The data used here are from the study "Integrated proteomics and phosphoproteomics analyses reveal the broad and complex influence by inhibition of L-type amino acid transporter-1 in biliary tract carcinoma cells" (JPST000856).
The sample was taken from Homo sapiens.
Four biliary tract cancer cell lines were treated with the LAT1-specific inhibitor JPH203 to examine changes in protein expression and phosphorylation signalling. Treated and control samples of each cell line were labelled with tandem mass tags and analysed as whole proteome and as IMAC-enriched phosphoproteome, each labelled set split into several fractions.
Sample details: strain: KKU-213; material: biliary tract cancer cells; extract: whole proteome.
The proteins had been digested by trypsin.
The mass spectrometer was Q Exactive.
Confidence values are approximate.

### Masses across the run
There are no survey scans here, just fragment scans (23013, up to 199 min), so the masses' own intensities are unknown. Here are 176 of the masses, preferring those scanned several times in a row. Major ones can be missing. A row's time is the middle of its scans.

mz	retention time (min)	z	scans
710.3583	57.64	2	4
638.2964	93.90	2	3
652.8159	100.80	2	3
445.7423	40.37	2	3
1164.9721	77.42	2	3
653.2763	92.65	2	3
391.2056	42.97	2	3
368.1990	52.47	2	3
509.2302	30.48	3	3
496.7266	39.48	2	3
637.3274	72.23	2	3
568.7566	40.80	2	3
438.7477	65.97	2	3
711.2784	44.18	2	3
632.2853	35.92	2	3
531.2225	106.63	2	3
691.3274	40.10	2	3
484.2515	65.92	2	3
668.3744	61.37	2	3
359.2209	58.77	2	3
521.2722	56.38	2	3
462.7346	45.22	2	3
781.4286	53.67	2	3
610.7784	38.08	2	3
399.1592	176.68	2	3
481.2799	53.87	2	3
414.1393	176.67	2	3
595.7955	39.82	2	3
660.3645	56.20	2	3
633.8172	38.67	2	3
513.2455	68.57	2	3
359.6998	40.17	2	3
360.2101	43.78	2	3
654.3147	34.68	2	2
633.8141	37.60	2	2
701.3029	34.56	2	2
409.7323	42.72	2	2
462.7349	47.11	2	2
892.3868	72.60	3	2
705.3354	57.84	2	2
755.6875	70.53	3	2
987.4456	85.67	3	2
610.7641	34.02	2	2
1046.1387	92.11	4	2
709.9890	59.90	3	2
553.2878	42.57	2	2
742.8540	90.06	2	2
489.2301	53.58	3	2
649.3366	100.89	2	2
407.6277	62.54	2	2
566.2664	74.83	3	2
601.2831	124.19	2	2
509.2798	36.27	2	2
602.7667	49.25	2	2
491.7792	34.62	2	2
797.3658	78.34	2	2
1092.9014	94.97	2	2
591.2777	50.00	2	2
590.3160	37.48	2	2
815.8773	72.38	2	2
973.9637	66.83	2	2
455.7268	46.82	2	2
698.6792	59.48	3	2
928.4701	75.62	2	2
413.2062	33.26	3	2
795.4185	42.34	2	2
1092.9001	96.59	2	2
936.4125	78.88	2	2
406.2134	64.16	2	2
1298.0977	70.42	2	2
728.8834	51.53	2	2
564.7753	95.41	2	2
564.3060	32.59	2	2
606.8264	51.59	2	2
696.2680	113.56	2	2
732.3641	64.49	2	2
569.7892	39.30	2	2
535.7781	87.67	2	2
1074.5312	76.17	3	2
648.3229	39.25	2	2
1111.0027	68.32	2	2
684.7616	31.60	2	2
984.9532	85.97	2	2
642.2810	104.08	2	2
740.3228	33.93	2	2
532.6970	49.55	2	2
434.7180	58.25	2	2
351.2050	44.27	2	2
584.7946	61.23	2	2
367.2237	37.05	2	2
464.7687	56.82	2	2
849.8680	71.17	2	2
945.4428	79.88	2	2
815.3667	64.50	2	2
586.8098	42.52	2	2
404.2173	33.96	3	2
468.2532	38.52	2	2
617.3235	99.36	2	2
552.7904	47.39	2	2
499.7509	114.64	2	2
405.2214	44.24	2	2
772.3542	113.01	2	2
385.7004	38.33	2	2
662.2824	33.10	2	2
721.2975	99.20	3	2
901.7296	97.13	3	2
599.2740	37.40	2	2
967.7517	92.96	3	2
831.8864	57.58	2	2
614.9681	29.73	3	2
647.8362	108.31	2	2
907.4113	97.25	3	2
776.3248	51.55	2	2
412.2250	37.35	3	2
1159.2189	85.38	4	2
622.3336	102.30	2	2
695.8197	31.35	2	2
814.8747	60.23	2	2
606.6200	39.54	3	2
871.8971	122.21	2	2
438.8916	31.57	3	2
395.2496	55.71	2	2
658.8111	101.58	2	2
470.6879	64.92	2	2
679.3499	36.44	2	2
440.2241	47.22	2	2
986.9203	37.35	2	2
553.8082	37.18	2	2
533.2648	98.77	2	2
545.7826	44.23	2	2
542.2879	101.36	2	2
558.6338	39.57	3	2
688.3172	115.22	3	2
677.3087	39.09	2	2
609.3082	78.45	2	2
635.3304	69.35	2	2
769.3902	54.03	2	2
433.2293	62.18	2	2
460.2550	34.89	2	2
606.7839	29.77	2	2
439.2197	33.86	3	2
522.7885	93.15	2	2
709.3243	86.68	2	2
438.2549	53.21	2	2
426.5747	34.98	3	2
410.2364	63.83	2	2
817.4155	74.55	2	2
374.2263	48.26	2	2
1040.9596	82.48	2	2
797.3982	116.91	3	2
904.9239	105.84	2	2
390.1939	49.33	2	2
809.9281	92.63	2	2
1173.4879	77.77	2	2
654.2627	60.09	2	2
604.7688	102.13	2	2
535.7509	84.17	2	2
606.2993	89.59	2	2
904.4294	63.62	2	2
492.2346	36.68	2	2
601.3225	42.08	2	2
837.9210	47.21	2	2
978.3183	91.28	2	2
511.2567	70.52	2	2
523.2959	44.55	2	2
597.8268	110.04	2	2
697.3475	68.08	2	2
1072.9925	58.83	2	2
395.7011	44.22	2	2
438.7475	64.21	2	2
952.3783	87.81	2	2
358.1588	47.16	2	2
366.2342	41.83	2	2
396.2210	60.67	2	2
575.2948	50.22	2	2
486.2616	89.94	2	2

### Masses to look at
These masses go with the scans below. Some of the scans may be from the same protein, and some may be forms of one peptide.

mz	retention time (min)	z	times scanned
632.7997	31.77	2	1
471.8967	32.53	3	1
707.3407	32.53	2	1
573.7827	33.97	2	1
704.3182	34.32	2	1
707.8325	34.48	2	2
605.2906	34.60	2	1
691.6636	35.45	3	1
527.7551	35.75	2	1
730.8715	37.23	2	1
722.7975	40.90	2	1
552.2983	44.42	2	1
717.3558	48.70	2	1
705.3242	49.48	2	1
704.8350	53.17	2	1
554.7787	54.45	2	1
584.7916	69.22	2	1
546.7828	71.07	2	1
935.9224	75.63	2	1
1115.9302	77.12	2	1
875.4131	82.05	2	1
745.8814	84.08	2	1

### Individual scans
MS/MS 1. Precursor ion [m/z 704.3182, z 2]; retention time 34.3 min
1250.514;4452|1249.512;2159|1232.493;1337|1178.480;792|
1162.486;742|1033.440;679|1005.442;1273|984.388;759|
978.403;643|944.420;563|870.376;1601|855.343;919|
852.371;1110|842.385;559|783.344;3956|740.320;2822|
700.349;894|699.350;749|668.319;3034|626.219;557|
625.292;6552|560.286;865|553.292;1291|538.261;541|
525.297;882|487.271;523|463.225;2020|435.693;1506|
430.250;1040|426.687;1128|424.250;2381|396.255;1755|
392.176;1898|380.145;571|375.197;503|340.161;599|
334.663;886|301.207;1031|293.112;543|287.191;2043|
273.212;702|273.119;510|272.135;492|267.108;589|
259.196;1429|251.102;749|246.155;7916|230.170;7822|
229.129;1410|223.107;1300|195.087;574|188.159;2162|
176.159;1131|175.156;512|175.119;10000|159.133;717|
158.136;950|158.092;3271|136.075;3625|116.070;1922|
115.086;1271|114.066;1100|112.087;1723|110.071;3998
Peaks accounted for: 110.071 (H immonium), 112.087 (R-NH3 immonium), 136.075 (Y immonium), 158.092 (y1-NH3), 175.119 (y1), 223.107 (internal-SY-CO), 229.129 (y2-NH3), 230.170 (intact tag), 246.155 (y2), 251.102 (internal-SY), 259.196 (a1), 267.108 (internal-HE), 287.191 (b1), 293.112 (internal-YE), 375.197 (y3), 380.145 (internal-SYE), 392.176 (b5²⁺), 396.255 (a2), 424.250 (b2), 426.687 (b6-H2O²⁺), 435.693 (b6²⁺), 525.297 (a3), 538.261 (y4), 553.292 (b3), 625.292 (y5), 668.319 (b4), 740.320 (y6), 783.344 (b5), 842.385 (a6), 852.371 (b6-H2O), 855.343 (y7), 870.376 (b6), 984.388 (y8), 1005.442 (a7), 1033.440 (b7), 1162.486 (b8)
ID: (+229.16)-GHEDDSYEAR
Confidence: near certain, 99%
From: Activity-dependent neuroprotector homeobox protein (ADNP, Q9H2P0)

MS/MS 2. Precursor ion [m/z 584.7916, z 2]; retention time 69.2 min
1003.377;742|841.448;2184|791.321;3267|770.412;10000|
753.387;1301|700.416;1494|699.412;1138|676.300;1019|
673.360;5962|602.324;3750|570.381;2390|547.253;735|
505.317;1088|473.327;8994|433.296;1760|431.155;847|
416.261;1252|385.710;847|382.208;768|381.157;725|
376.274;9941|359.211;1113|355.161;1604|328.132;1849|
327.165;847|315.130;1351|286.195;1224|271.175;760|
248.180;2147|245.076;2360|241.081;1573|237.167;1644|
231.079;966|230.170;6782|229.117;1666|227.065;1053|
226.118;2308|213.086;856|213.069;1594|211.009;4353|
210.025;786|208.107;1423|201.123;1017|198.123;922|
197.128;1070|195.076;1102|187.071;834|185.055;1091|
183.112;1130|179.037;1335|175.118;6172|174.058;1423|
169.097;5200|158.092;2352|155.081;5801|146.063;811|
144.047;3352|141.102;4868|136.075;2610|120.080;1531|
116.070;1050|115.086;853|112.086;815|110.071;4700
Peaks accounted for: 112.086 (R-NH3 immonium), 146.063 (a1), 158.092 (y1-NH3), 174.058 (b1), 175.118 (y1), 213.069 (b2-H2O), 226.118 (internal-GPA), 231.079 (b2), 271.175 (y2-NH3), 315.130 (internal-GEQ), 328.132 (b3), 355.161 (internal-PAGE), 381.157 (b4-H2O), 385.710 (y7²⁺), 416.261 (y3), 602.324 (y5), 673.360 (y6), 753.387 (y7-NH3), 770.412 (y7), 841.448 (y8)
ID: (+42.01)-MGPAPAGEQLR
Confidence: near certain, 99%
From: Nucleolar protein 6 (NOL6, Q9H6R4)

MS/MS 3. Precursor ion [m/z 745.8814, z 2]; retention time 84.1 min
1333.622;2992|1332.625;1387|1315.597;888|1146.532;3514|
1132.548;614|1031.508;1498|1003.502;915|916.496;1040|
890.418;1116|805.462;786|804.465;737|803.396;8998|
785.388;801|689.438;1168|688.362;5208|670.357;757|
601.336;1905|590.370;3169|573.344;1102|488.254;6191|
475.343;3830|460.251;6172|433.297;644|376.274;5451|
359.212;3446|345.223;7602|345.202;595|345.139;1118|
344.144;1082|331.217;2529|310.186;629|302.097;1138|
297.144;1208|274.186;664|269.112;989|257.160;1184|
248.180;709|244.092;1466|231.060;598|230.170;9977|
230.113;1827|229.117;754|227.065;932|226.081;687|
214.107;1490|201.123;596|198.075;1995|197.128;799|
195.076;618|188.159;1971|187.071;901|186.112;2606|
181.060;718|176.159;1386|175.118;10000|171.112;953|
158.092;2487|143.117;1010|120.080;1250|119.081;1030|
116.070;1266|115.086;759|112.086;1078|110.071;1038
Peaks accounted for: 112.086 (R-NH3 immonium), 143.117 (internal-AV-CO), 158.092 (y1-NH3), 171.112 (internal-AV), 175.118 (y1), 187.071 (internal-DA), 201.123 (internal-IS), 229.117 (internal-DI), 230.170 (intact tag), 231.060 (internal-DD), 257.160 (y2-NH3), 274.186 (y2), 302.097 (internal-DDA), 331.217 (a1), 344.144 (internal-DID), 345.223 (y3), 359.212 (b1), 460.251 (y4), 488.254 (b2), 573.344 (a3), 601.336 (b3), 670.357 (b4-H2O), 785.388 (b5-H2O), 803.396 (b5), 890.418 (y8), 1003.502 (y9), 1031.508 (b7), 1132.548 (y10), 1146.532 (b8)
ID: (+229.16)-EQ(+0.98)ISDIDDAVR
Confidence: near certain, 99%
From: Activated RNA polymerase II transcriptional coactivator p15 (SUB1, P53999)

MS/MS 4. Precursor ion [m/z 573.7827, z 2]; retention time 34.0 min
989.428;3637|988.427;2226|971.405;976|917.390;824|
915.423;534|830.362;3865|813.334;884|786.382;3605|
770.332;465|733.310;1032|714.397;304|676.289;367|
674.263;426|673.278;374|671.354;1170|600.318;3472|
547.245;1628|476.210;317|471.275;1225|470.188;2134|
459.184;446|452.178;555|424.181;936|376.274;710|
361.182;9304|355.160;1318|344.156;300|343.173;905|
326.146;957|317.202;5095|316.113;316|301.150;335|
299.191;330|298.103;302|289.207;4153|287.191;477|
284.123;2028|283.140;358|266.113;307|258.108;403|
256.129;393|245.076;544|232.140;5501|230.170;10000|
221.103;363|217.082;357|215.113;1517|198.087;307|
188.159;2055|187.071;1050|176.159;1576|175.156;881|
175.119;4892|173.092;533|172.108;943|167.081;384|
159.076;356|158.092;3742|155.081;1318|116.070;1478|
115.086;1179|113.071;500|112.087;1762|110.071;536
Peaks accounted for: 112.087 (R-NH3 immonium), 155.081 (internal-PG), 158.092 (y1-NH3), 159.076 (internal-GE-CO), 175.119 (y1), 187.071 (internal-GE), 215.113 (y2-NH3), 217.082 (internal-DE-CO), 230.170 (intact tag), 232.140 (y2), 245.076 (internal-DE), 258.108 (internal-GEA), 266.113 (internal-PGE-H2O), 284.123 (internal-PGE), 289.207 (a1), 298.103 (internal-EAD-H2O), 316.113 (internal-EAD), 317.202 (b1), 343.173 (y3-H2O), 344.156 (y3-NH3), 355.160 (internal-PGEA), 361.182 (y3), 459.184 (y4-NH3), 470.188 (internal-PGEAD), 471.275 (b3), 476.210 (y4), 547.245 (y5), 600.318 (b4), 671.354 (b5), 676.289 (y6), 733.310 (y7), 786.382 (b6), 813.334 (y8-NH3), 830.362 (y8), 915.423 (b7)
ID: (+229.16)-SPGEADEGR
Confidence: near certain, 99%
From: Signal-induced proliferation-associated 1-like protein 3 (SIPA1L3, O60292)

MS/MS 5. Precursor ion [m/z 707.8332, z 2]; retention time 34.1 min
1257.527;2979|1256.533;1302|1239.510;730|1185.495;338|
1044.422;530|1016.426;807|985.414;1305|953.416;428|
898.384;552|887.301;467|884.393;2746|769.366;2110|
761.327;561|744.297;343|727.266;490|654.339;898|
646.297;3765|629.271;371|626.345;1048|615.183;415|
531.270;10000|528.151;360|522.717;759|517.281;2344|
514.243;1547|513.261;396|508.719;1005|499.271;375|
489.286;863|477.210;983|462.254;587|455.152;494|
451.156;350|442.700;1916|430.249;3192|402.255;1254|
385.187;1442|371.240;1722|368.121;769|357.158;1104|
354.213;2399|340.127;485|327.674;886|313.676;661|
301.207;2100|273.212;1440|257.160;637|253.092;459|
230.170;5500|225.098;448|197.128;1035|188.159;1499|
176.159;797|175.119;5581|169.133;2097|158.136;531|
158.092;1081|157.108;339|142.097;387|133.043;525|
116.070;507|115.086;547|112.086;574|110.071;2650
Peaks accounted for: 110.071 (H immonium), 112.086 (R-NH3 immonium), 133.043 (C(cam) immonium), 157.108 (y1-H2O), 158.092 (y1-NH3), 169.133 (internal-PV-CO), 175.119 (y1), 197.128 (internal-PV), 225.098 (internal-SH), 230.170 (intact tag), 253.092 (internal-HN(+0.98)), 257.160 (y2-NH3), 273.212 (a1), 301.207 (b1), 340.127 (internal-SHN(+0.98)), 354.213 (y3-NH3), 357.158 (internal-C(+57.02)PV), 368.121 (internal-HN(+0.98)D), 371.240 (y3), 385.187 (b5²⁺), 402.255 (a2), 430.249 (b2), 442.700 (b6²⁺), 455.152 (internal-SHN(+0.98)D), 489.286 (a3), 499.271 (b3-H2O), 513.261 (y4-H2O), 514.243 (y4-NH3), 517.281 (b3), 522.717 (b7²⁺), 528.151 (internal-HN(+0.98)DC(+57.02)), 531.270 (y4), 626.345 (a4), 629.271 (y5-NH3), 646.297 (y5), 654.339 (b4), 744.297 (y6-NH3), 761.327 (y6), 769.366 (b5), 884.393 (b6), 898.384 (y7), 985.414 (y8), 1016.426 (a7), 1044.422 (b7)
ID: (+229.16)-AESHN(+0.98)DC(+57.02)PVR
Confidence: near certain, 99%
From: Uridine phosphorylase 1 (UPP1, Q16831)

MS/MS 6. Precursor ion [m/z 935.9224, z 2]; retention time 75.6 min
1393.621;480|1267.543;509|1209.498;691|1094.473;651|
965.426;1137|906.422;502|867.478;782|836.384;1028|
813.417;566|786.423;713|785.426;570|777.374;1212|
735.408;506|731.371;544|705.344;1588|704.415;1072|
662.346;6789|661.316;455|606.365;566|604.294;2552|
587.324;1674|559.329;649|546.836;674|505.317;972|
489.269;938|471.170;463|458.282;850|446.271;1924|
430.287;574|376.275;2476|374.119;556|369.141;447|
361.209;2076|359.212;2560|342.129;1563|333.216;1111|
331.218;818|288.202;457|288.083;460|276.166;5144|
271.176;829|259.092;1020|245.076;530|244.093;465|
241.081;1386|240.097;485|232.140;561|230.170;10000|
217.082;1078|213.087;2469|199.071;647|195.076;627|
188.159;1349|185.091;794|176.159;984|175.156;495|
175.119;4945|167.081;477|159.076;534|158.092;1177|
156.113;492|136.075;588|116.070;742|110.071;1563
Peaks accounted for: 158.092 (y1-NH3), 175.119 (y1), 230.170 (intact tag), 271.176 (y2-NH3), 288.202 (y2), 333.216 (a1), 361.209 (b1), 374.119 (internal-EEN(+0.98)), 446.271 (y4), 489.269 (b2), 604.294 (b3), 662.346 (y6), 705.344 (b4), 777.374 (y7), 836.384 (b5), 906.422 (y8), 965.426 (b6), 1094.473 (b7), 1209.498 (b8), 1267.543 (y11)
ID: (+229.16)-MQDTMEEN(+0.98)SESALR
Confidence: near certain, 99%
From: Tyrosine-protein phosphatase non-receptor type 2 (PTPN2, P17706)

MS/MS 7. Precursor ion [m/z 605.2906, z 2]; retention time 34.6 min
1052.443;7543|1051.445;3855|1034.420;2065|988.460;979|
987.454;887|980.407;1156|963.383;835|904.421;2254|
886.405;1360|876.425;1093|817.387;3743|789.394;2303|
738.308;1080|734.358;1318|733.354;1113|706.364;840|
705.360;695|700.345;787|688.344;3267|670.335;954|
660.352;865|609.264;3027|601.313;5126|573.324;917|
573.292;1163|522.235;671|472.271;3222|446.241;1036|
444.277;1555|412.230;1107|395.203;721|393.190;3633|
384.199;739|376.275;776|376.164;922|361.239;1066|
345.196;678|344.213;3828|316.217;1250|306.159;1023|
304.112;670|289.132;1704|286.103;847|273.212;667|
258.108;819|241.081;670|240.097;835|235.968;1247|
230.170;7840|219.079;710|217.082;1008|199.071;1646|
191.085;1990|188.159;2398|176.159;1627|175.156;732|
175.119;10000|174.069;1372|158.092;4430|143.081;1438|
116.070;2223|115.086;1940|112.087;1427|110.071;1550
Peaks accounted for: 112.087 (R-NH3 immonium), 158.092 (y1-NH3), 175.119 (y1), 191.085 (internal-SM-CO), 199.071 (internal-ES-H2O), 217.082 (internal-ES), 219.079 (internal-SM), 230.170 (intact tag), 240.097 (internal-QE-H2O), 258.108 (internal-QE), 286.103 (internal-SES-H2O), 289.132 (y2-NH3), 304.112 (internal-SES), 306.159 (y2), 316.217 (a1), 344.213 (b1), 376.164 (y3-NH3), 393.190 (y3), 444.277 (a2), 472.271 (b2), 522.235 (y4), 601.313 (b3), 609.264 (y5), 660.352 (a4), 670.335 (b4-H2O), 688.344 (b4), 738.308 (y6), 789.394 (a5), 817.387 (b5), 876.425 (a6), 886.405 (b6-H2O), 904.421 (b6)
ID: (+229.16)-NQESESMR
Confidence: near certain, 99%
From: Pre-mRNA cleavage complex 2 protein Pcf11 (PCF11, O94913)

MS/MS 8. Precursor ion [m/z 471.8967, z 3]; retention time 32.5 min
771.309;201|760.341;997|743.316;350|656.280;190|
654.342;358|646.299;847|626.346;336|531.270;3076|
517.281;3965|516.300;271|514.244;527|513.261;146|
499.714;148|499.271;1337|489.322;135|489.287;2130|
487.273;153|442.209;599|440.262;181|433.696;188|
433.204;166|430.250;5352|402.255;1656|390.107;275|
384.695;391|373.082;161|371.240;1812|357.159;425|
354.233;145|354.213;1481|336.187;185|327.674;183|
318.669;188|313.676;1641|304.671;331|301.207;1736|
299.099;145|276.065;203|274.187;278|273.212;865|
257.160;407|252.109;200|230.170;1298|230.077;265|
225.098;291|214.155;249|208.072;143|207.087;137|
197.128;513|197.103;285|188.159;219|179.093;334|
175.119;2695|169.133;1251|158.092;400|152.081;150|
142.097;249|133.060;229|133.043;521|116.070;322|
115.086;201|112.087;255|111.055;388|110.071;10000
Relative to scan 5, this peptide measures about 0.98 Da lighter. Recurring here: scan 5's b1, b2, b3, b4, y1, y3, y4 and y5. Moved by the same mass, divided by the ion's charge: scan 5's b5²⁺ to 384.695, b6²⁺ to 442.209, y6 to 760.341.
Peaks accounted for: 110.071 (H immonium), 112.087 (R-NH3 immonium), 133.043 (C(cam) immonium), 158.092 (y1-NH3), 169.133 (internal-PV-CO), 175.119 (y1), 197.103 (internal-SH-CO), 197.128 (internal-PV), 207.087 (internal-SH-H2O), 225.098 (internal-SH), 230.077 (internal-ND), 230.170 (intact tag), 252.109 (internal-HN), 257.160 (y2-NH3), 273.212 (a1), 274.187 (y2), 276.065 (internal-DC(+57.02)), 301.207 (b1), 318.669 (b4-H2O²⁺), 327.674 (b4²⁺), 354.213 (y3-NH3), 357.159 (internal-C(+57.02)PV), 371.240 (y3), 384.695 (b5²⁺), 390.107 (internal-NDC(+57.02)), 402.255 (a2), 430.250 (b2), 433.204 (b6-H2O²⁺), 433.696 (b6-NH3²⁺), 442.209 (b6²⁺), 489.287 (a3), 499.271 (b3-H2O), 513.261 (y4-H2O), 514.244 (y4-NH3), 517.281 (b3), 531.270 (y4), 626.346 (a4), 646.299 (y5), 654.342 (b4), 743.316 (y6-NH3), 760.341 (y6)
ID: (+229.16)-AESHNDC(+57.02)PVR
Confidence: near certain, 99%
From: Uridine phosphorylase 1 (UPP1, Q16831)

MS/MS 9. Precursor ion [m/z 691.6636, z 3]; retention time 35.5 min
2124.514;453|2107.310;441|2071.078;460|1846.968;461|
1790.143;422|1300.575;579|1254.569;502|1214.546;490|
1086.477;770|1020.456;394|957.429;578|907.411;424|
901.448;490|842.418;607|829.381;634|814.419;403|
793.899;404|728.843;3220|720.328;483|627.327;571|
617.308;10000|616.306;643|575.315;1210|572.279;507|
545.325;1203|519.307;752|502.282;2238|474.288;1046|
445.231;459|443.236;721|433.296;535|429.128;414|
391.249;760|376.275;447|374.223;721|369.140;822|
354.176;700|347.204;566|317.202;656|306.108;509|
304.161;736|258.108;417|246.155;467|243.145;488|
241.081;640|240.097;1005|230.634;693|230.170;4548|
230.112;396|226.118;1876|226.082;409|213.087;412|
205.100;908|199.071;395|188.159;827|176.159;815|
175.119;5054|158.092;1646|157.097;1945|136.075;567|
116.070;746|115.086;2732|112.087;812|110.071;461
Peaks accounted for: 112.087 (R-NH3 immonium), 158.092 (y1-NH3), 175.119 (y1), 213.087 (internal-DP), 226.118 (internal-PQ), 230.112 (internal-QE-CO), 230.170 (intact tag), 230.634 (y3²⁺), 240.097 (internal-QE-H2O), 258.108 (internal-QE), 304.161 (y2), 317.202 (b1), 354.176 (internal-PQQ), 374.223 (b2), 443.236 (y3-NH3), 474.288 (a3), 502.282 (b3), 572.279 (y4-NH3), 617.308 (b4), 720.328 (y11-NH3²⁺), 728.843 (y11²⁺), 814.419 (a6), 829.381 (y6-NH3), 842.418 (b6), 957.429 (y7-NH3), 1086.477 (y8-NH3), 1214.546 (y9-NH3)
ID: (+229.16)-SGQDPQQEQEQERER
Confidence: near certain, 98%
From: Tether containing UBX domain for GLUT4 (ASPSCR1, Q9BZE9)

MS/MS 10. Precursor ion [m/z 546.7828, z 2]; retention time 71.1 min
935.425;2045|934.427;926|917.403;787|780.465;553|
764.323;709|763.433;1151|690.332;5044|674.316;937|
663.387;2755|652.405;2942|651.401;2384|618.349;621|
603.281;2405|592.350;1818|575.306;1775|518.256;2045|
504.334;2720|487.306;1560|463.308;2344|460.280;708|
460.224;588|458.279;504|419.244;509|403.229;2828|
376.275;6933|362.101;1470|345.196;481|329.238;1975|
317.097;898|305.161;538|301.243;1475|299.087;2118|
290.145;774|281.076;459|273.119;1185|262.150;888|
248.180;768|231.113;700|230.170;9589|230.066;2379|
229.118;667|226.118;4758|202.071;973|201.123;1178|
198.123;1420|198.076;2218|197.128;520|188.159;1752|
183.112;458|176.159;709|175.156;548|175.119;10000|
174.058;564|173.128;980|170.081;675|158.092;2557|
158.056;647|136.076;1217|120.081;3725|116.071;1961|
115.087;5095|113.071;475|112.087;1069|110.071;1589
Peaks accounted for: 112.087 (R-NH3 immonium), 158.092 (y1-NH3), 175.119 (y1), 230.170 (intact tag), 273.119 (y2-NH3), 290.145 (y2), 301.243 (a1), 329.238 (b1), 362.101 (internal-MDD), 403.229 (y3), 460.280 (b2), 518.256 (y4), 575.306 (b3), 690.332 (b4), 764.323 (y6)
ID: (+229.16)-VMDDLDR
Confidence: near certain, 99%
From: Alanine--tRNA ligase, cytoplasmic (AARS1, P49588)

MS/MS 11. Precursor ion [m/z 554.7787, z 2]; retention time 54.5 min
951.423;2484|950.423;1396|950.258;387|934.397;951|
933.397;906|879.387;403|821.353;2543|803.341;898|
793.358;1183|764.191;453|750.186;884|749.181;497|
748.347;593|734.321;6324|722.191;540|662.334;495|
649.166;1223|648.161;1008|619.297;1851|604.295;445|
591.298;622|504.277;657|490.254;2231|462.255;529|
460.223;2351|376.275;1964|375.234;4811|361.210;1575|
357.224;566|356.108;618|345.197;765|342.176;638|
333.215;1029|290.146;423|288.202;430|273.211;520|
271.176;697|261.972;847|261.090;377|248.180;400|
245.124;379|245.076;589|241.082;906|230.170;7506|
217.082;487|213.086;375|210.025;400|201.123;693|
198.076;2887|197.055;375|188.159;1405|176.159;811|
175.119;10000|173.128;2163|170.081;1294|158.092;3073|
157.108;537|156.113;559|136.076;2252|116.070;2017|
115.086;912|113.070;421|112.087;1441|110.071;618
Peaks accounted for: 112.087 (R-NH3 immonium), 157.108 (y1-H2O), 158.092 (y1-NH3), 173.128 (internal-SI-CO), 175.119 (y1), 201.123 (internal-SI), 217.082 (internal-ED-CO), 230.170 (intact tag), 245.076 (internal-ED), 271.176 (y2-NH3), 288.202 (y2), 333.215 (a1), 357.224 (y3-H2O), 361.210 (b1), 375.234 (y3), 462.255 (a2), 490.254 (b2), 591.298 (a3), 619.297 (b3), 734.321 (b4), 748.347 (y6), 793.358 (a5), 803.341 (b5-H2O), 821.353 (b5)
ID: (+229.16)-MEEDSIR
Confidence: near certain, 99%
From: Transcription factor ETV6 (ETV6, P41212)

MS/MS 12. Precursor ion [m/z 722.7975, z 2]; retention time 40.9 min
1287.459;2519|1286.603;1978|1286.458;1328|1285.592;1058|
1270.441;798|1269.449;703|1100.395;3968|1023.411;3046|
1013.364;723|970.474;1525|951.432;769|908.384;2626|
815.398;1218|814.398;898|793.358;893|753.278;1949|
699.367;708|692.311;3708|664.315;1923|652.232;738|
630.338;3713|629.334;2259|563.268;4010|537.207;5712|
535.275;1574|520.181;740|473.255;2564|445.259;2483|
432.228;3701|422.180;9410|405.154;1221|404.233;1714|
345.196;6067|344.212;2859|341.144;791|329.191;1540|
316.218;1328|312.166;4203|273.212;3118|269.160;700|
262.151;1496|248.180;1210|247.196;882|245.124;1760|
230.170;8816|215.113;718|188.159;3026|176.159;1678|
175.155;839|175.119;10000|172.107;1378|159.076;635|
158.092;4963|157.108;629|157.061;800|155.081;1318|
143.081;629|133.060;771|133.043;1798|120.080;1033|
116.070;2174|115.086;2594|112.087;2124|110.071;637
Peaks accounted for: 112.087 (R-NH3 immonium), 133.043 (C(cam) immonium), 157.108 (y1-H2O), 158.092 (y1-NH3), 175.119 (y1), 230.170 (intact tag), 245.124 (y2-NH3), 262.151 (y2), 345.196 (b1), 404.233 (a2), 405.154 (y3-NH3), 422.180 (y3), 432.228 (b2), 520.181 (y4-NH3), 535.275 (a3), 537.207 (y4), 563.268 (b3), 652.232 (y5), 664.315 (a4), 692.311 (b4), 753.278 (y6), 793.358 (b5), 908.384 (b6), 1013.364 (y8), 1023.411 (b7), 1100.395 (y9)
ID: (+229.16)-DSMETDDC(+57.02)SR
Confidence: near certain, 99%
From: Nucleoporin NUP188 (NUP188, Q5SRE5)

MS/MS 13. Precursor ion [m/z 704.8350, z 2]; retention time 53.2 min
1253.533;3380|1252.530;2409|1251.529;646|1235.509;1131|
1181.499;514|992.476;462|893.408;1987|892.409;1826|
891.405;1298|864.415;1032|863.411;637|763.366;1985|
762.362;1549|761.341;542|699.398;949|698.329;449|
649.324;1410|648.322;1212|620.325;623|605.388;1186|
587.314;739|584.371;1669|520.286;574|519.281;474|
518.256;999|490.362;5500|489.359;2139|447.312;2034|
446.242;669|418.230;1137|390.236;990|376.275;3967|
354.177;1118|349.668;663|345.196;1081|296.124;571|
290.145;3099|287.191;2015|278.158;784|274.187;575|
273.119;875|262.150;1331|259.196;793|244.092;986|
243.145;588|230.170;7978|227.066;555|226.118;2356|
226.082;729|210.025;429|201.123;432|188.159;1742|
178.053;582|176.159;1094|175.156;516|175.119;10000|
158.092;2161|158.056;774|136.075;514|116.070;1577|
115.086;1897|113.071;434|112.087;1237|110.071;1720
Peaks accounted for: 112.087 (R-NH3 immonium), 158.092 (y1-NH3), 175.119 (y1), 230.170 (intact tag), 259.196 (a1), 273.119 (y2-NH3), 287.191 (b1), 290.145 (y2), 390.236 (a2), 418.230 (b2), 518.256 (y4), 519.281 (b3), 620.325 (a4), 648.322 (b4), 761.341 (y6), 762.362 (b5), 863.411 (a6), 891.405 (b6)
ID: (+229.16)-GMTENEVEDR
Confidence: near certain, 99%
From: Cullin-2 (CUL2, Q13617)

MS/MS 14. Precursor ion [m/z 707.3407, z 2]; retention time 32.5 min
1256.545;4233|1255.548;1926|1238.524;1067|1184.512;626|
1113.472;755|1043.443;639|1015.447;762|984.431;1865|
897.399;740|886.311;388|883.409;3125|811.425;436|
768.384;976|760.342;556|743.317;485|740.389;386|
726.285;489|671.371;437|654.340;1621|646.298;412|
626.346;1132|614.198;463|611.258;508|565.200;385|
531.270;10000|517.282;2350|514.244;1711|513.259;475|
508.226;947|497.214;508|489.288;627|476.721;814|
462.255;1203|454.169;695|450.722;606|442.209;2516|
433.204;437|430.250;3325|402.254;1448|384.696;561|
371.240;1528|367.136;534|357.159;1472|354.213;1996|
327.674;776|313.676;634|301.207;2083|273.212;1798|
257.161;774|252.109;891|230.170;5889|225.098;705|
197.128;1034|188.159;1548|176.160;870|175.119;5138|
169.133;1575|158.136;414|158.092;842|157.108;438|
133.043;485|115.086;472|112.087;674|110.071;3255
Same neutral mass as scan 8, at another charge and at about the same time. Shared peaks include scan 8's b4, b5²⁺, b6²⁺, y1, y3, y4, y5 and y6.
Peaks accounted for: 110.071 (H immonium), 112.087 (R-NH3 immonium), 133.043 (C(cam) immonium), 157.108 (y1-H2O), 158.092 (y1-NH3), 169.133 (internal-PV-CO), 175.119 (y1), 197.128 (internal-PV), 225.098 (internal-SH), 230.170 (intact tag), 252.109 (internal-HN), 257.161 (y2-NH3), 273.212 (a1), 301.207 (b1), 354.213 (y3-NH3), 357.159 (internal-C(+57.02)PV), 367.136 (internal-HND), 371.240 (y3), 384.696 (b5²⁺), 402.254 (a2), 430.250 (b2), 433.204 (b6-H2O²⁺), 442.209 (b6²⁺), 454.169 (internal-SHND), 489.288 (a3), 513.259 (y4-H2O), 514.244 (y4-NH3), 517.282 (b3), 531.270 (y4), 626.346 (a4), 646.298 (y5), 654.340 (b4), 740.389 (a5), 743.317 (y6-NH3), 760.342 (y6), 768.384 (b5), 883.409 (b6), 897.399 (y7), 984.431 (y8), 1015.447 (a7), 1043.443 (b7), 1113.472 (y9)
ID: (+229.16)-AESHNDC(+57.02)PVR
Confidence: near certain, 99%
From: Uridine phosphorylase 1 (UPP1, Q16831)

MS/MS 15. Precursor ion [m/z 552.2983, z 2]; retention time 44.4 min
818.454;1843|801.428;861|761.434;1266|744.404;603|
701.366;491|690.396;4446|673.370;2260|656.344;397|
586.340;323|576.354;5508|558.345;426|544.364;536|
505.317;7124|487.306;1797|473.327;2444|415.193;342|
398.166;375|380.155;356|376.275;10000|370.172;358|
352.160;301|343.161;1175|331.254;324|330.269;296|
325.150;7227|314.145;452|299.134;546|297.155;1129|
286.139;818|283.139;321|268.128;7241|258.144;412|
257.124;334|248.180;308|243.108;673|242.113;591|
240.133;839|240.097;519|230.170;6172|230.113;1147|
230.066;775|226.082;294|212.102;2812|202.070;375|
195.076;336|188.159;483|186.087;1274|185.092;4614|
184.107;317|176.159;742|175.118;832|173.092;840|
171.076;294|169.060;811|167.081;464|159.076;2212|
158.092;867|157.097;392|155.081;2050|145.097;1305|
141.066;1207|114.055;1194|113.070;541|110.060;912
Peaks accounted for: 114.055 (b1), 141.066 (internal-TG-H2O), 145.097 (internal-AT-CO), 155.081 (internal-AT-H2O), 157.097 (a2), 158.092 (internal-AN-CO), 159.076 (internal-TG), 167.081 (b2-H2O), 173.092 (internal-AT), 185.092 (b2), 186.087 (internal-AN), 212.102 (internal-ATG-H2O), 230.113 (internal-ATG), 230.170 (intact tag), 243.108 (internal-GAN), 257.124 (internal-ANA), 258.144 (a3), 268.128 (b3-H2O), 286.139 (b3), 314.145 (internal-GANA), 325.150 (b4-H2O), 343.161 (b4), 376.275 (y1), 487.306 (y2-H2O), 505.317 (y2), 558.345 (y3-H2O), 576.354 (y3), 673.370 (y4-NH3), 690.396 (y4), 744.404 (y5-NH3), 761.434 (y5), 801.428 (y6-NH3), 818.454 (y6)
ID: (+42.01)-AATGANAEK(+229.16)
Confidence: near certain, 99%
From: Uridine phosphorylase 1 (UPP1, Q16831)

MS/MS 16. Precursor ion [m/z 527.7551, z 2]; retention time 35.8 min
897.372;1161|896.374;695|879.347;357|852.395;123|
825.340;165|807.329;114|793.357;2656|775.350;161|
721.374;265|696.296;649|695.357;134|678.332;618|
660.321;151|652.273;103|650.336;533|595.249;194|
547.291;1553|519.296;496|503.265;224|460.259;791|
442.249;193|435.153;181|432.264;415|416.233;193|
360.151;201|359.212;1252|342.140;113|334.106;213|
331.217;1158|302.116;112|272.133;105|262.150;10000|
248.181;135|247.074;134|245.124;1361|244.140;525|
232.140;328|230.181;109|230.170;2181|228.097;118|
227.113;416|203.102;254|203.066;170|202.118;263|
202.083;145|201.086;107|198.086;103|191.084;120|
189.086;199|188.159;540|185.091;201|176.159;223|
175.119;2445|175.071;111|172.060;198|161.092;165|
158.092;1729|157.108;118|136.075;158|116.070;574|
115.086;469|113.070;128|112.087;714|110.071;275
Peaks accounted for: 112.087 (R-NH3 immonium), 157.108 (y1-H2O), 158.092 (y1-NH3), 161.092 (internal-TS-CO), 175.071 (internal-DS-CO), 175.119 (y1), 189.086 (internal-TS), 203.066 (internal-DS), 230.170 (intact tag), 244.140 (y2-H2O), 245.124 (y2-NH3), 247.074 (internal-MD), 262.150 (y2), 331.217 (a1), 334.106 (internal-SMD), 359.212 (b1), 360.151 (y3-NH3), 432.264 (a2), 435.153 (internal-TSMD), 442.249 (b2-H2O), 460.259 (b2), 519.296 (a3), 547.291 (b3), 595.249 (y5), 650.336 (a4), 660.321 (b4-H2O), 678.332 (b4), 696.296 (y6), 775.350 (b5-H2O), 793.357 (b5)
ID: (+229.16)-ETSMDSR
Confidence: near certain, 99%
From: PC4 and SFRS1-interacting protein (PSIP1, O75475)

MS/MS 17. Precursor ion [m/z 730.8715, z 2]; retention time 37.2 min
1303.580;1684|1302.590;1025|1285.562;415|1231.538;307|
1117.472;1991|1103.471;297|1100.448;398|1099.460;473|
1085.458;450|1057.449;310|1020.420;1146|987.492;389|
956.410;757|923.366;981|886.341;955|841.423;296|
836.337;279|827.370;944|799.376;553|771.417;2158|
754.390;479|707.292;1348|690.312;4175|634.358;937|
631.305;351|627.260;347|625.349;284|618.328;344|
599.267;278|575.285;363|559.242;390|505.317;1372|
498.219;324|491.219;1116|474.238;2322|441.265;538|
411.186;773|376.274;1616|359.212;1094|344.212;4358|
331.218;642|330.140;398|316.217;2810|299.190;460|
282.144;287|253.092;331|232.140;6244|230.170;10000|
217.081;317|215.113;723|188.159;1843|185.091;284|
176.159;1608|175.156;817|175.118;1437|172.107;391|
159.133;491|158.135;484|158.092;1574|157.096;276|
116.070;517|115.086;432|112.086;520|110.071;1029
Peaks accounted for: 110.071 (H immonium), 230.170 (intact tag), 331.218 (a1), 359.212 (b1), 376.274 (y1), 474.238 (b2), 505.317 (y2), 575.285 (b3), 634.358 (y3), 690.312 (b4), 754.390 (y4-NH3), 771.417 (y4), 799.376 (a5), 827.370 (b5), 956.410 (b6), 987.492 (y6), 1085.458 (b7)
ID: (+229.16)-EDTDHEEK(+229.16)
Confidence: very likely, 90%
From: PC4 and SFRS1-interacting protein (PSIP1, O75475)

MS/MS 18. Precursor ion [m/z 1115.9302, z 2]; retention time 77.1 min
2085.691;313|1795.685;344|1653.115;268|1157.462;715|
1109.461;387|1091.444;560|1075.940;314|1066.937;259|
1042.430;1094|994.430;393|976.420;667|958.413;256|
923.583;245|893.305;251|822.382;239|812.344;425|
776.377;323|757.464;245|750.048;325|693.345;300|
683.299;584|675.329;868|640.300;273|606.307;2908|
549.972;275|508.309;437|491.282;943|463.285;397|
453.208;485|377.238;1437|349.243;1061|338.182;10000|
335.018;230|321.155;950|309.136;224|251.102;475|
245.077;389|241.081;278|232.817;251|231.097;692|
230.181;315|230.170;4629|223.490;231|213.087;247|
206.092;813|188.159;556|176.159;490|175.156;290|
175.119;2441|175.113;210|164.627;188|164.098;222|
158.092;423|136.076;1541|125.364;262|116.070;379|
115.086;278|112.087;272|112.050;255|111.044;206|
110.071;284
Peaks accounted for: 112.087 (R-NH3 immonium), 136.076 (Y immonium), 158.092 (y1-NH3), 175.119 (y1), 213.087 (internal-TE-H2O), 230.170 (intact tag), 231.097 (internal-TE), 245.077 (internal-ED), 321.155 (y2-NH3), 338.182 (y2), 349.243 (a1), 377.238 (b1), 453.208 (y3), 463.285 (a2), 491.282 (b2), 606.307 (b3), 675.329 (b4-H3PO4), 683.299 (y5), 812.344 (y6), 976.420 (b7-H3PO4), 1042.430 (y8), 1066.937 (parent-H3PO4²⁺), 1091.444 (b8-H3PO4), 1157.462 (y9), 1795.685 (b14-H3PO4)
ID: (+229.16)-FNDS(+79.97)EGDDTEETEDYR
Confidence: very likely, 90%
Other candidates: (+229.16)-FNDSEGDDT(+79.97)EETEDYR - long shot, 10%
Too few site-determining ions to place the modification firmly.
From: Bcl-2-associated transcription factor 1 (BCLAF1, Q9NYF8)

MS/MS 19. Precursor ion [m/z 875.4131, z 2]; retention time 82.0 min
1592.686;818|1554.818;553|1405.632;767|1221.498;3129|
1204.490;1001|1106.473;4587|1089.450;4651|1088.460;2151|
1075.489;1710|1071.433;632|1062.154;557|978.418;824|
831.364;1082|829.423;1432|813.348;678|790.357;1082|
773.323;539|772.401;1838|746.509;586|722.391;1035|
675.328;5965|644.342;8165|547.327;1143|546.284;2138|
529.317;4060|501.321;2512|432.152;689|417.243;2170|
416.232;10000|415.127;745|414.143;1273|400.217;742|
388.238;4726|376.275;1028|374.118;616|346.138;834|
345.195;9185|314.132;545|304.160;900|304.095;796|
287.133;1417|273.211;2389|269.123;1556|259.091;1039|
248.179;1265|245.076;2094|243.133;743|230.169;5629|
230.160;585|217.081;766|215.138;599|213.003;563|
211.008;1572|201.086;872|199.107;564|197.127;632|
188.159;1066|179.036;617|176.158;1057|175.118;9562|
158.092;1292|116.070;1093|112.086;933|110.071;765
Peaks accounted for: 112.086 (R-NH3 immonium), 158.092 (y1-NH3), 175.118 (y1), 215.138 (internal-EL-CO), 217.081 (internal-DE-CO), 230.169 (intact tag), 243.133 (internal-EL), 245.076 (internal-DE), 259.091 (internal-EE), 287.133 (y2-NH3), 304.095 (internal-GMD), 304.160 (y2), 345.195 (b1), 374.118 (internal-DEE), 388.238 (a2), 400.217 (y3-NH3), 416.232 (b2), 417.243 (y3), 432.152 (internal-N(+0.98)QGM), 501.321 (a3), 529.317 (b3), 546.284 (y4), 644.342 (b4), 675.328 (y5), 772.401 (b5), 773.323 (y6-NH3), 790.357 (y6), 829.423 (b6), 978.418 (y8), 1075.489 (b8), 1088.460 (y9-H2O), 1089.450 (y9-NH3), 1106.473 (y9), 1221.498 (y10), 1405.632 (y12)
ID: (+229.16)-DAIN(+0.98)QGMDEELER
Confidence: near certain, 99%
From: Pyruvate dehydrogenase E1 component subunit beta, mitochondrial (PDHB, P11177)

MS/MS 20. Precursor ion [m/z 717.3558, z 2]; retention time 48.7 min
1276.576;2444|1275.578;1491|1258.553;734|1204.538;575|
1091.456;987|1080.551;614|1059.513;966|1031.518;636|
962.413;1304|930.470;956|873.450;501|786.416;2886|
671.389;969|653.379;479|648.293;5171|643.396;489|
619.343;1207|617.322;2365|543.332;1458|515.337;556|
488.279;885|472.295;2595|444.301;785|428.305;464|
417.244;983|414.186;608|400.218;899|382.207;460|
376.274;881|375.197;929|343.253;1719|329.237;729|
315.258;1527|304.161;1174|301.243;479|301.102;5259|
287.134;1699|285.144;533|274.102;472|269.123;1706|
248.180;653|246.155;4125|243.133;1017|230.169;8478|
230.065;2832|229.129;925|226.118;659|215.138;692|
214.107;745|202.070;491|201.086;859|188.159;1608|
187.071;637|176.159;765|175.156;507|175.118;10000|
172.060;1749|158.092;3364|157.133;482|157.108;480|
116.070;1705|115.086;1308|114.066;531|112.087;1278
Peaks accounted for: 112.087 (R-NH3 immonium), 157.108 (y1-H2O), 158.092 (y1-NH3), 175.118 (y1), 187.071 (internal-GE), 201.086 (internal-EA), 229.129 (y2-NH3), 230.169 (intact tag), 246.155 (y2), 274.102 (internal-SGE), 315.258 (a1), 343.253 (b1), 375.197 (y3), 444.301 (a2), 472.295 (b2), 515.337 (a3), 543.332 (b3), 643.396 (a4), 648.293 (y6), 653.379 (b4-H2O), 671.389 (b4), 786.416 (b5), 873.450 (b6), 930.470 (b7), 962.413 (y9), 1031.518 (a8), 1059.513 (b8), 1091.456 (y10)
ID: (+229.16)-LEAQDSGEEAR
Confidence: near certain, 99%
From: Protein ELYS (AHCTF1, Q8WYP5)

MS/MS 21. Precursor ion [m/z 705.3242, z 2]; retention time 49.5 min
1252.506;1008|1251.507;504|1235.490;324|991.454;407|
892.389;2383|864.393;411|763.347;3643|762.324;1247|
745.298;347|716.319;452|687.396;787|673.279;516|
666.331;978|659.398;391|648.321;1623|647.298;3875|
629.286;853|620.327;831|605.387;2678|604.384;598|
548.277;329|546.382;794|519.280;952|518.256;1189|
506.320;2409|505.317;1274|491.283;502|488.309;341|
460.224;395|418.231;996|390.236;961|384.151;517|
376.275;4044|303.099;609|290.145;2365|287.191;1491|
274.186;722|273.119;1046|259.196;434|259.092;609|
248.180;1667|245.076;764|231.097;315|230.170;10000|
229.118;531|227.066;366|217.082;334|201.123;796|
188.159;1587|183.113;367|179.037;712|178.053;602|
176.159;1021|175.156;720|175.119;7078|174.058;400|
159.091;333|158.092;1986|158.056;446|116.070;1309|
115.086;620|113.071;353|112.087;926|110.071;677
Against scan 13, this peptide measures about 0.98 Da heavier. Shared peaks include scan 13's b1, b2, b3, b4, y1, y2 and y4. Moved by the same mass: scan 13's b5 to 763.347, b6 to 892.389, y6 to 762.324.
Peaks accounted for: 112.087 (R-NH3 immonium), 158.092 (y1-NH3), 175.119 (y1), 201.123 (internal-EV-CO), 217.082 (internal-EN(+0.98)-CO), 227.066 (internal-EN(+0.98)-H2O), 229.118 (internal-EV), 230.170 (intact tag), 231.097 (internal-TE), 245.076 (internal-EN(+0.98)), 259.196 (a1), 273.119 (y2-NH3), 287.191 (b1), 290.145 (y2), 390.236 (a2), 418.231 (b2), 491.283 (a3), 518.256 (y4), 519.280 (b3), 620.327 (a4), 629.286 (y5-H2O), 647.298 (y5), 648.321 (b4), 745.298 (y6-NH3), 762.324 (y6), 763.347 (b5), 864.393 (a6), 892.389 (b6), 991.454 (b7)
ID: (+229.16)-GMTEN(+0.98)EVEDR
Confidence: near certain, 99%
From: Cullin-2 (CUL2, Q13617)

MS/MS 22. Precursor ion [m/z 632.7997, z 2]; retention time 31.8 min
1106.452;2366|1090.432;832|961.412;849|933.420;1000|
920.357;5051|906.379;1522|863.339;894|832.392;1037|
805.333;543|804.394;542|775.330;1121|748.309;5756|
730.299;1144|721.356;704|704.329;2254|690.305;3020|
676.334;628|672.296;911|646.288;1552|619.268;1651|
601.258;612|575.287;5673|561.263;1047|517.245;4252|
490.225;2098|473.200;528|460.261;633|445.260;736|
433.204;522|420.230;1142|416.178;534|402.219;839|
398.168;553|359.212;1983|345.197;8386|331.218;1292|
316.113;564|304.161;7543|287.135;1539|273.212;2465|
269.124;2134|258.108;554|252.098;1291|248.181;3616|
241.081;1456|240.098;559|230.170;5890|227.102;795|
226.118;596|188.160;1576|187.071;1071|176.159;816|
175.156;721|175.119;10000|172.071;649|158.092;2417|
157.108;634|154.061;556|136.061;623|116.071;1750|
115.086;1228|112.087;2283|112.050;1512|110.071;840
Peaks accounted for: 112.087 (R-NH3 immonium), 157.108 (y1-H2O), 158.092 (y1-NH3), 175.119 (y1), 230.170 (intact tag), 287.135 (y2-NH3), 304.161 (y2), 331.218 (a1), 359.212 (b1), 416.178 (y3-NH3), 433.204 (y3), 460.261 (b2), 561.263 (y4), 575.287 (b3), 672.296 (y5-H2O), 676.334 (a4), 690.305 (y5), 704.329 (b4), 804.394 (a5), 805.333 (y6), 832.392 (b5), 906.379 (y7)
ID: (+229.16)-ETN(+0.98)EQEER
Confidence: very likely, 90%
From: Protein ELYS (AHCTF1, Q8WYP5)

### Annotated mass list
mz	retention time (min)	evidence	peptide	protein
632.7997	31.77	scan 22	(+229.16)-ETN(+0.98)EQEER	AHCTF1
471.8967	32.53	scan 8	(+229.16)-AESHNDC(+57.02)PVR	UPP1
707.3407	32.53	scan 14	(+229.16)-AESHNDC(+57.02)PVR	UPP1
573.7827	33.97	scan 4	(+229.16)-SPGEADEGR	SIPA1L3
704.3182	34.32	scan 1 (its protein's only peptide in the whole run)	(+229.16)-GHEDDSYEAR	ADNP (rests on one peptide)
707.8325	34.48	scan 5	(+229.16)-AESHN(+0.98)DC(+57.02)PVR	UPP1
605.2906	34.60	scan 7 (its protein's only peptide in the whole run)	(+229.16)-NQESESMR	PCF11 (rests on one peptide)
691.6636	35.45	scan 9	(+229.16)-SGQDPQQEQEQERER	ASPSCR1
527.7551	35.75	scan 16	(+229.16)-ETSMDSR	PSIP1
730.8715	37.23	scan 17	(+229.16)-EDTDHEEK(+229.16)	PSIP1
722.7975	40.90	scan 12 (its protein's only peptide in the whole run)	(+229.16)-DSMETDDC(+57.02)SR	NUP188 (rests on one peptide)
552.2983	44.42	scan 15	(+42.01)-AATGANAEK(+229.16)	UPP1
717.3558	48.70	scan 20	(+229.16)-LEAQDSGEEAR	AHCTF1
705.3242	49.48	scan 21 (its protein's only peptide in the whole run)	(+229.16)-GMTEN(+0.98)EVEDR	CUL2 (rests on one peptide)
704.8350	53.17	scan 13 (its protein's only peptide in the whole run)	(+229.16)-GMTENEVEDR	CUL2 (rests on one peptide)
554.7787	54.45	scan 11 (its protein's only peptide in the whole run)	(+229.16)-MEEDSIR	ETV6 (rests on one peptide)
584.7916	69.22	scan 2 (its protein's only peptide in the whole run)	(+42.01)-MGPAPAGEQLR	NOL6 (rests on one peptide)
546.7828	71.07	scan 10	(+229.16)-VMDDLDR	AARS1
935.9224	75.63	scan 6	(+229.16)-MQDTMEEN(+0.98)SESALR	PTPN2
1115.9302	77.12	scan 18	(+229.16)-FNDS(+79.97)EGDDTEETEDYR (site uncertain)	BCLAF1
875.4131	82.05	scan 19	(+229.16)-DAIN(+0.98)QGMDEELER	PDHB
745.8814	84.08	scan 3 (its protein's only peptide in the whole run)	(+229.16)-EQ(+0.98)ISDIDDAVR	SUB1 (rests on one peptide)

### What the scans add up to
- Scans 5, 8, 14 and 15: 2 peptides of Uridine phosphorylase 1 (UPP1, Q16831). These scans cover residues 2-20 of its 310 residues.
- Scans 16 and 17: 2 peptides of PC4 and SFRS1-interacting protein (PSIP1, O75475). These scans cover residues 120-127 and 345-351 of its 530 residues.
- Scans 20 and 22: 2 peptides of Protein ELYS (AHCTF1, Q8WYP5). These scans cover residues 1528-1538 and 2076-2083 of its 2266 residues.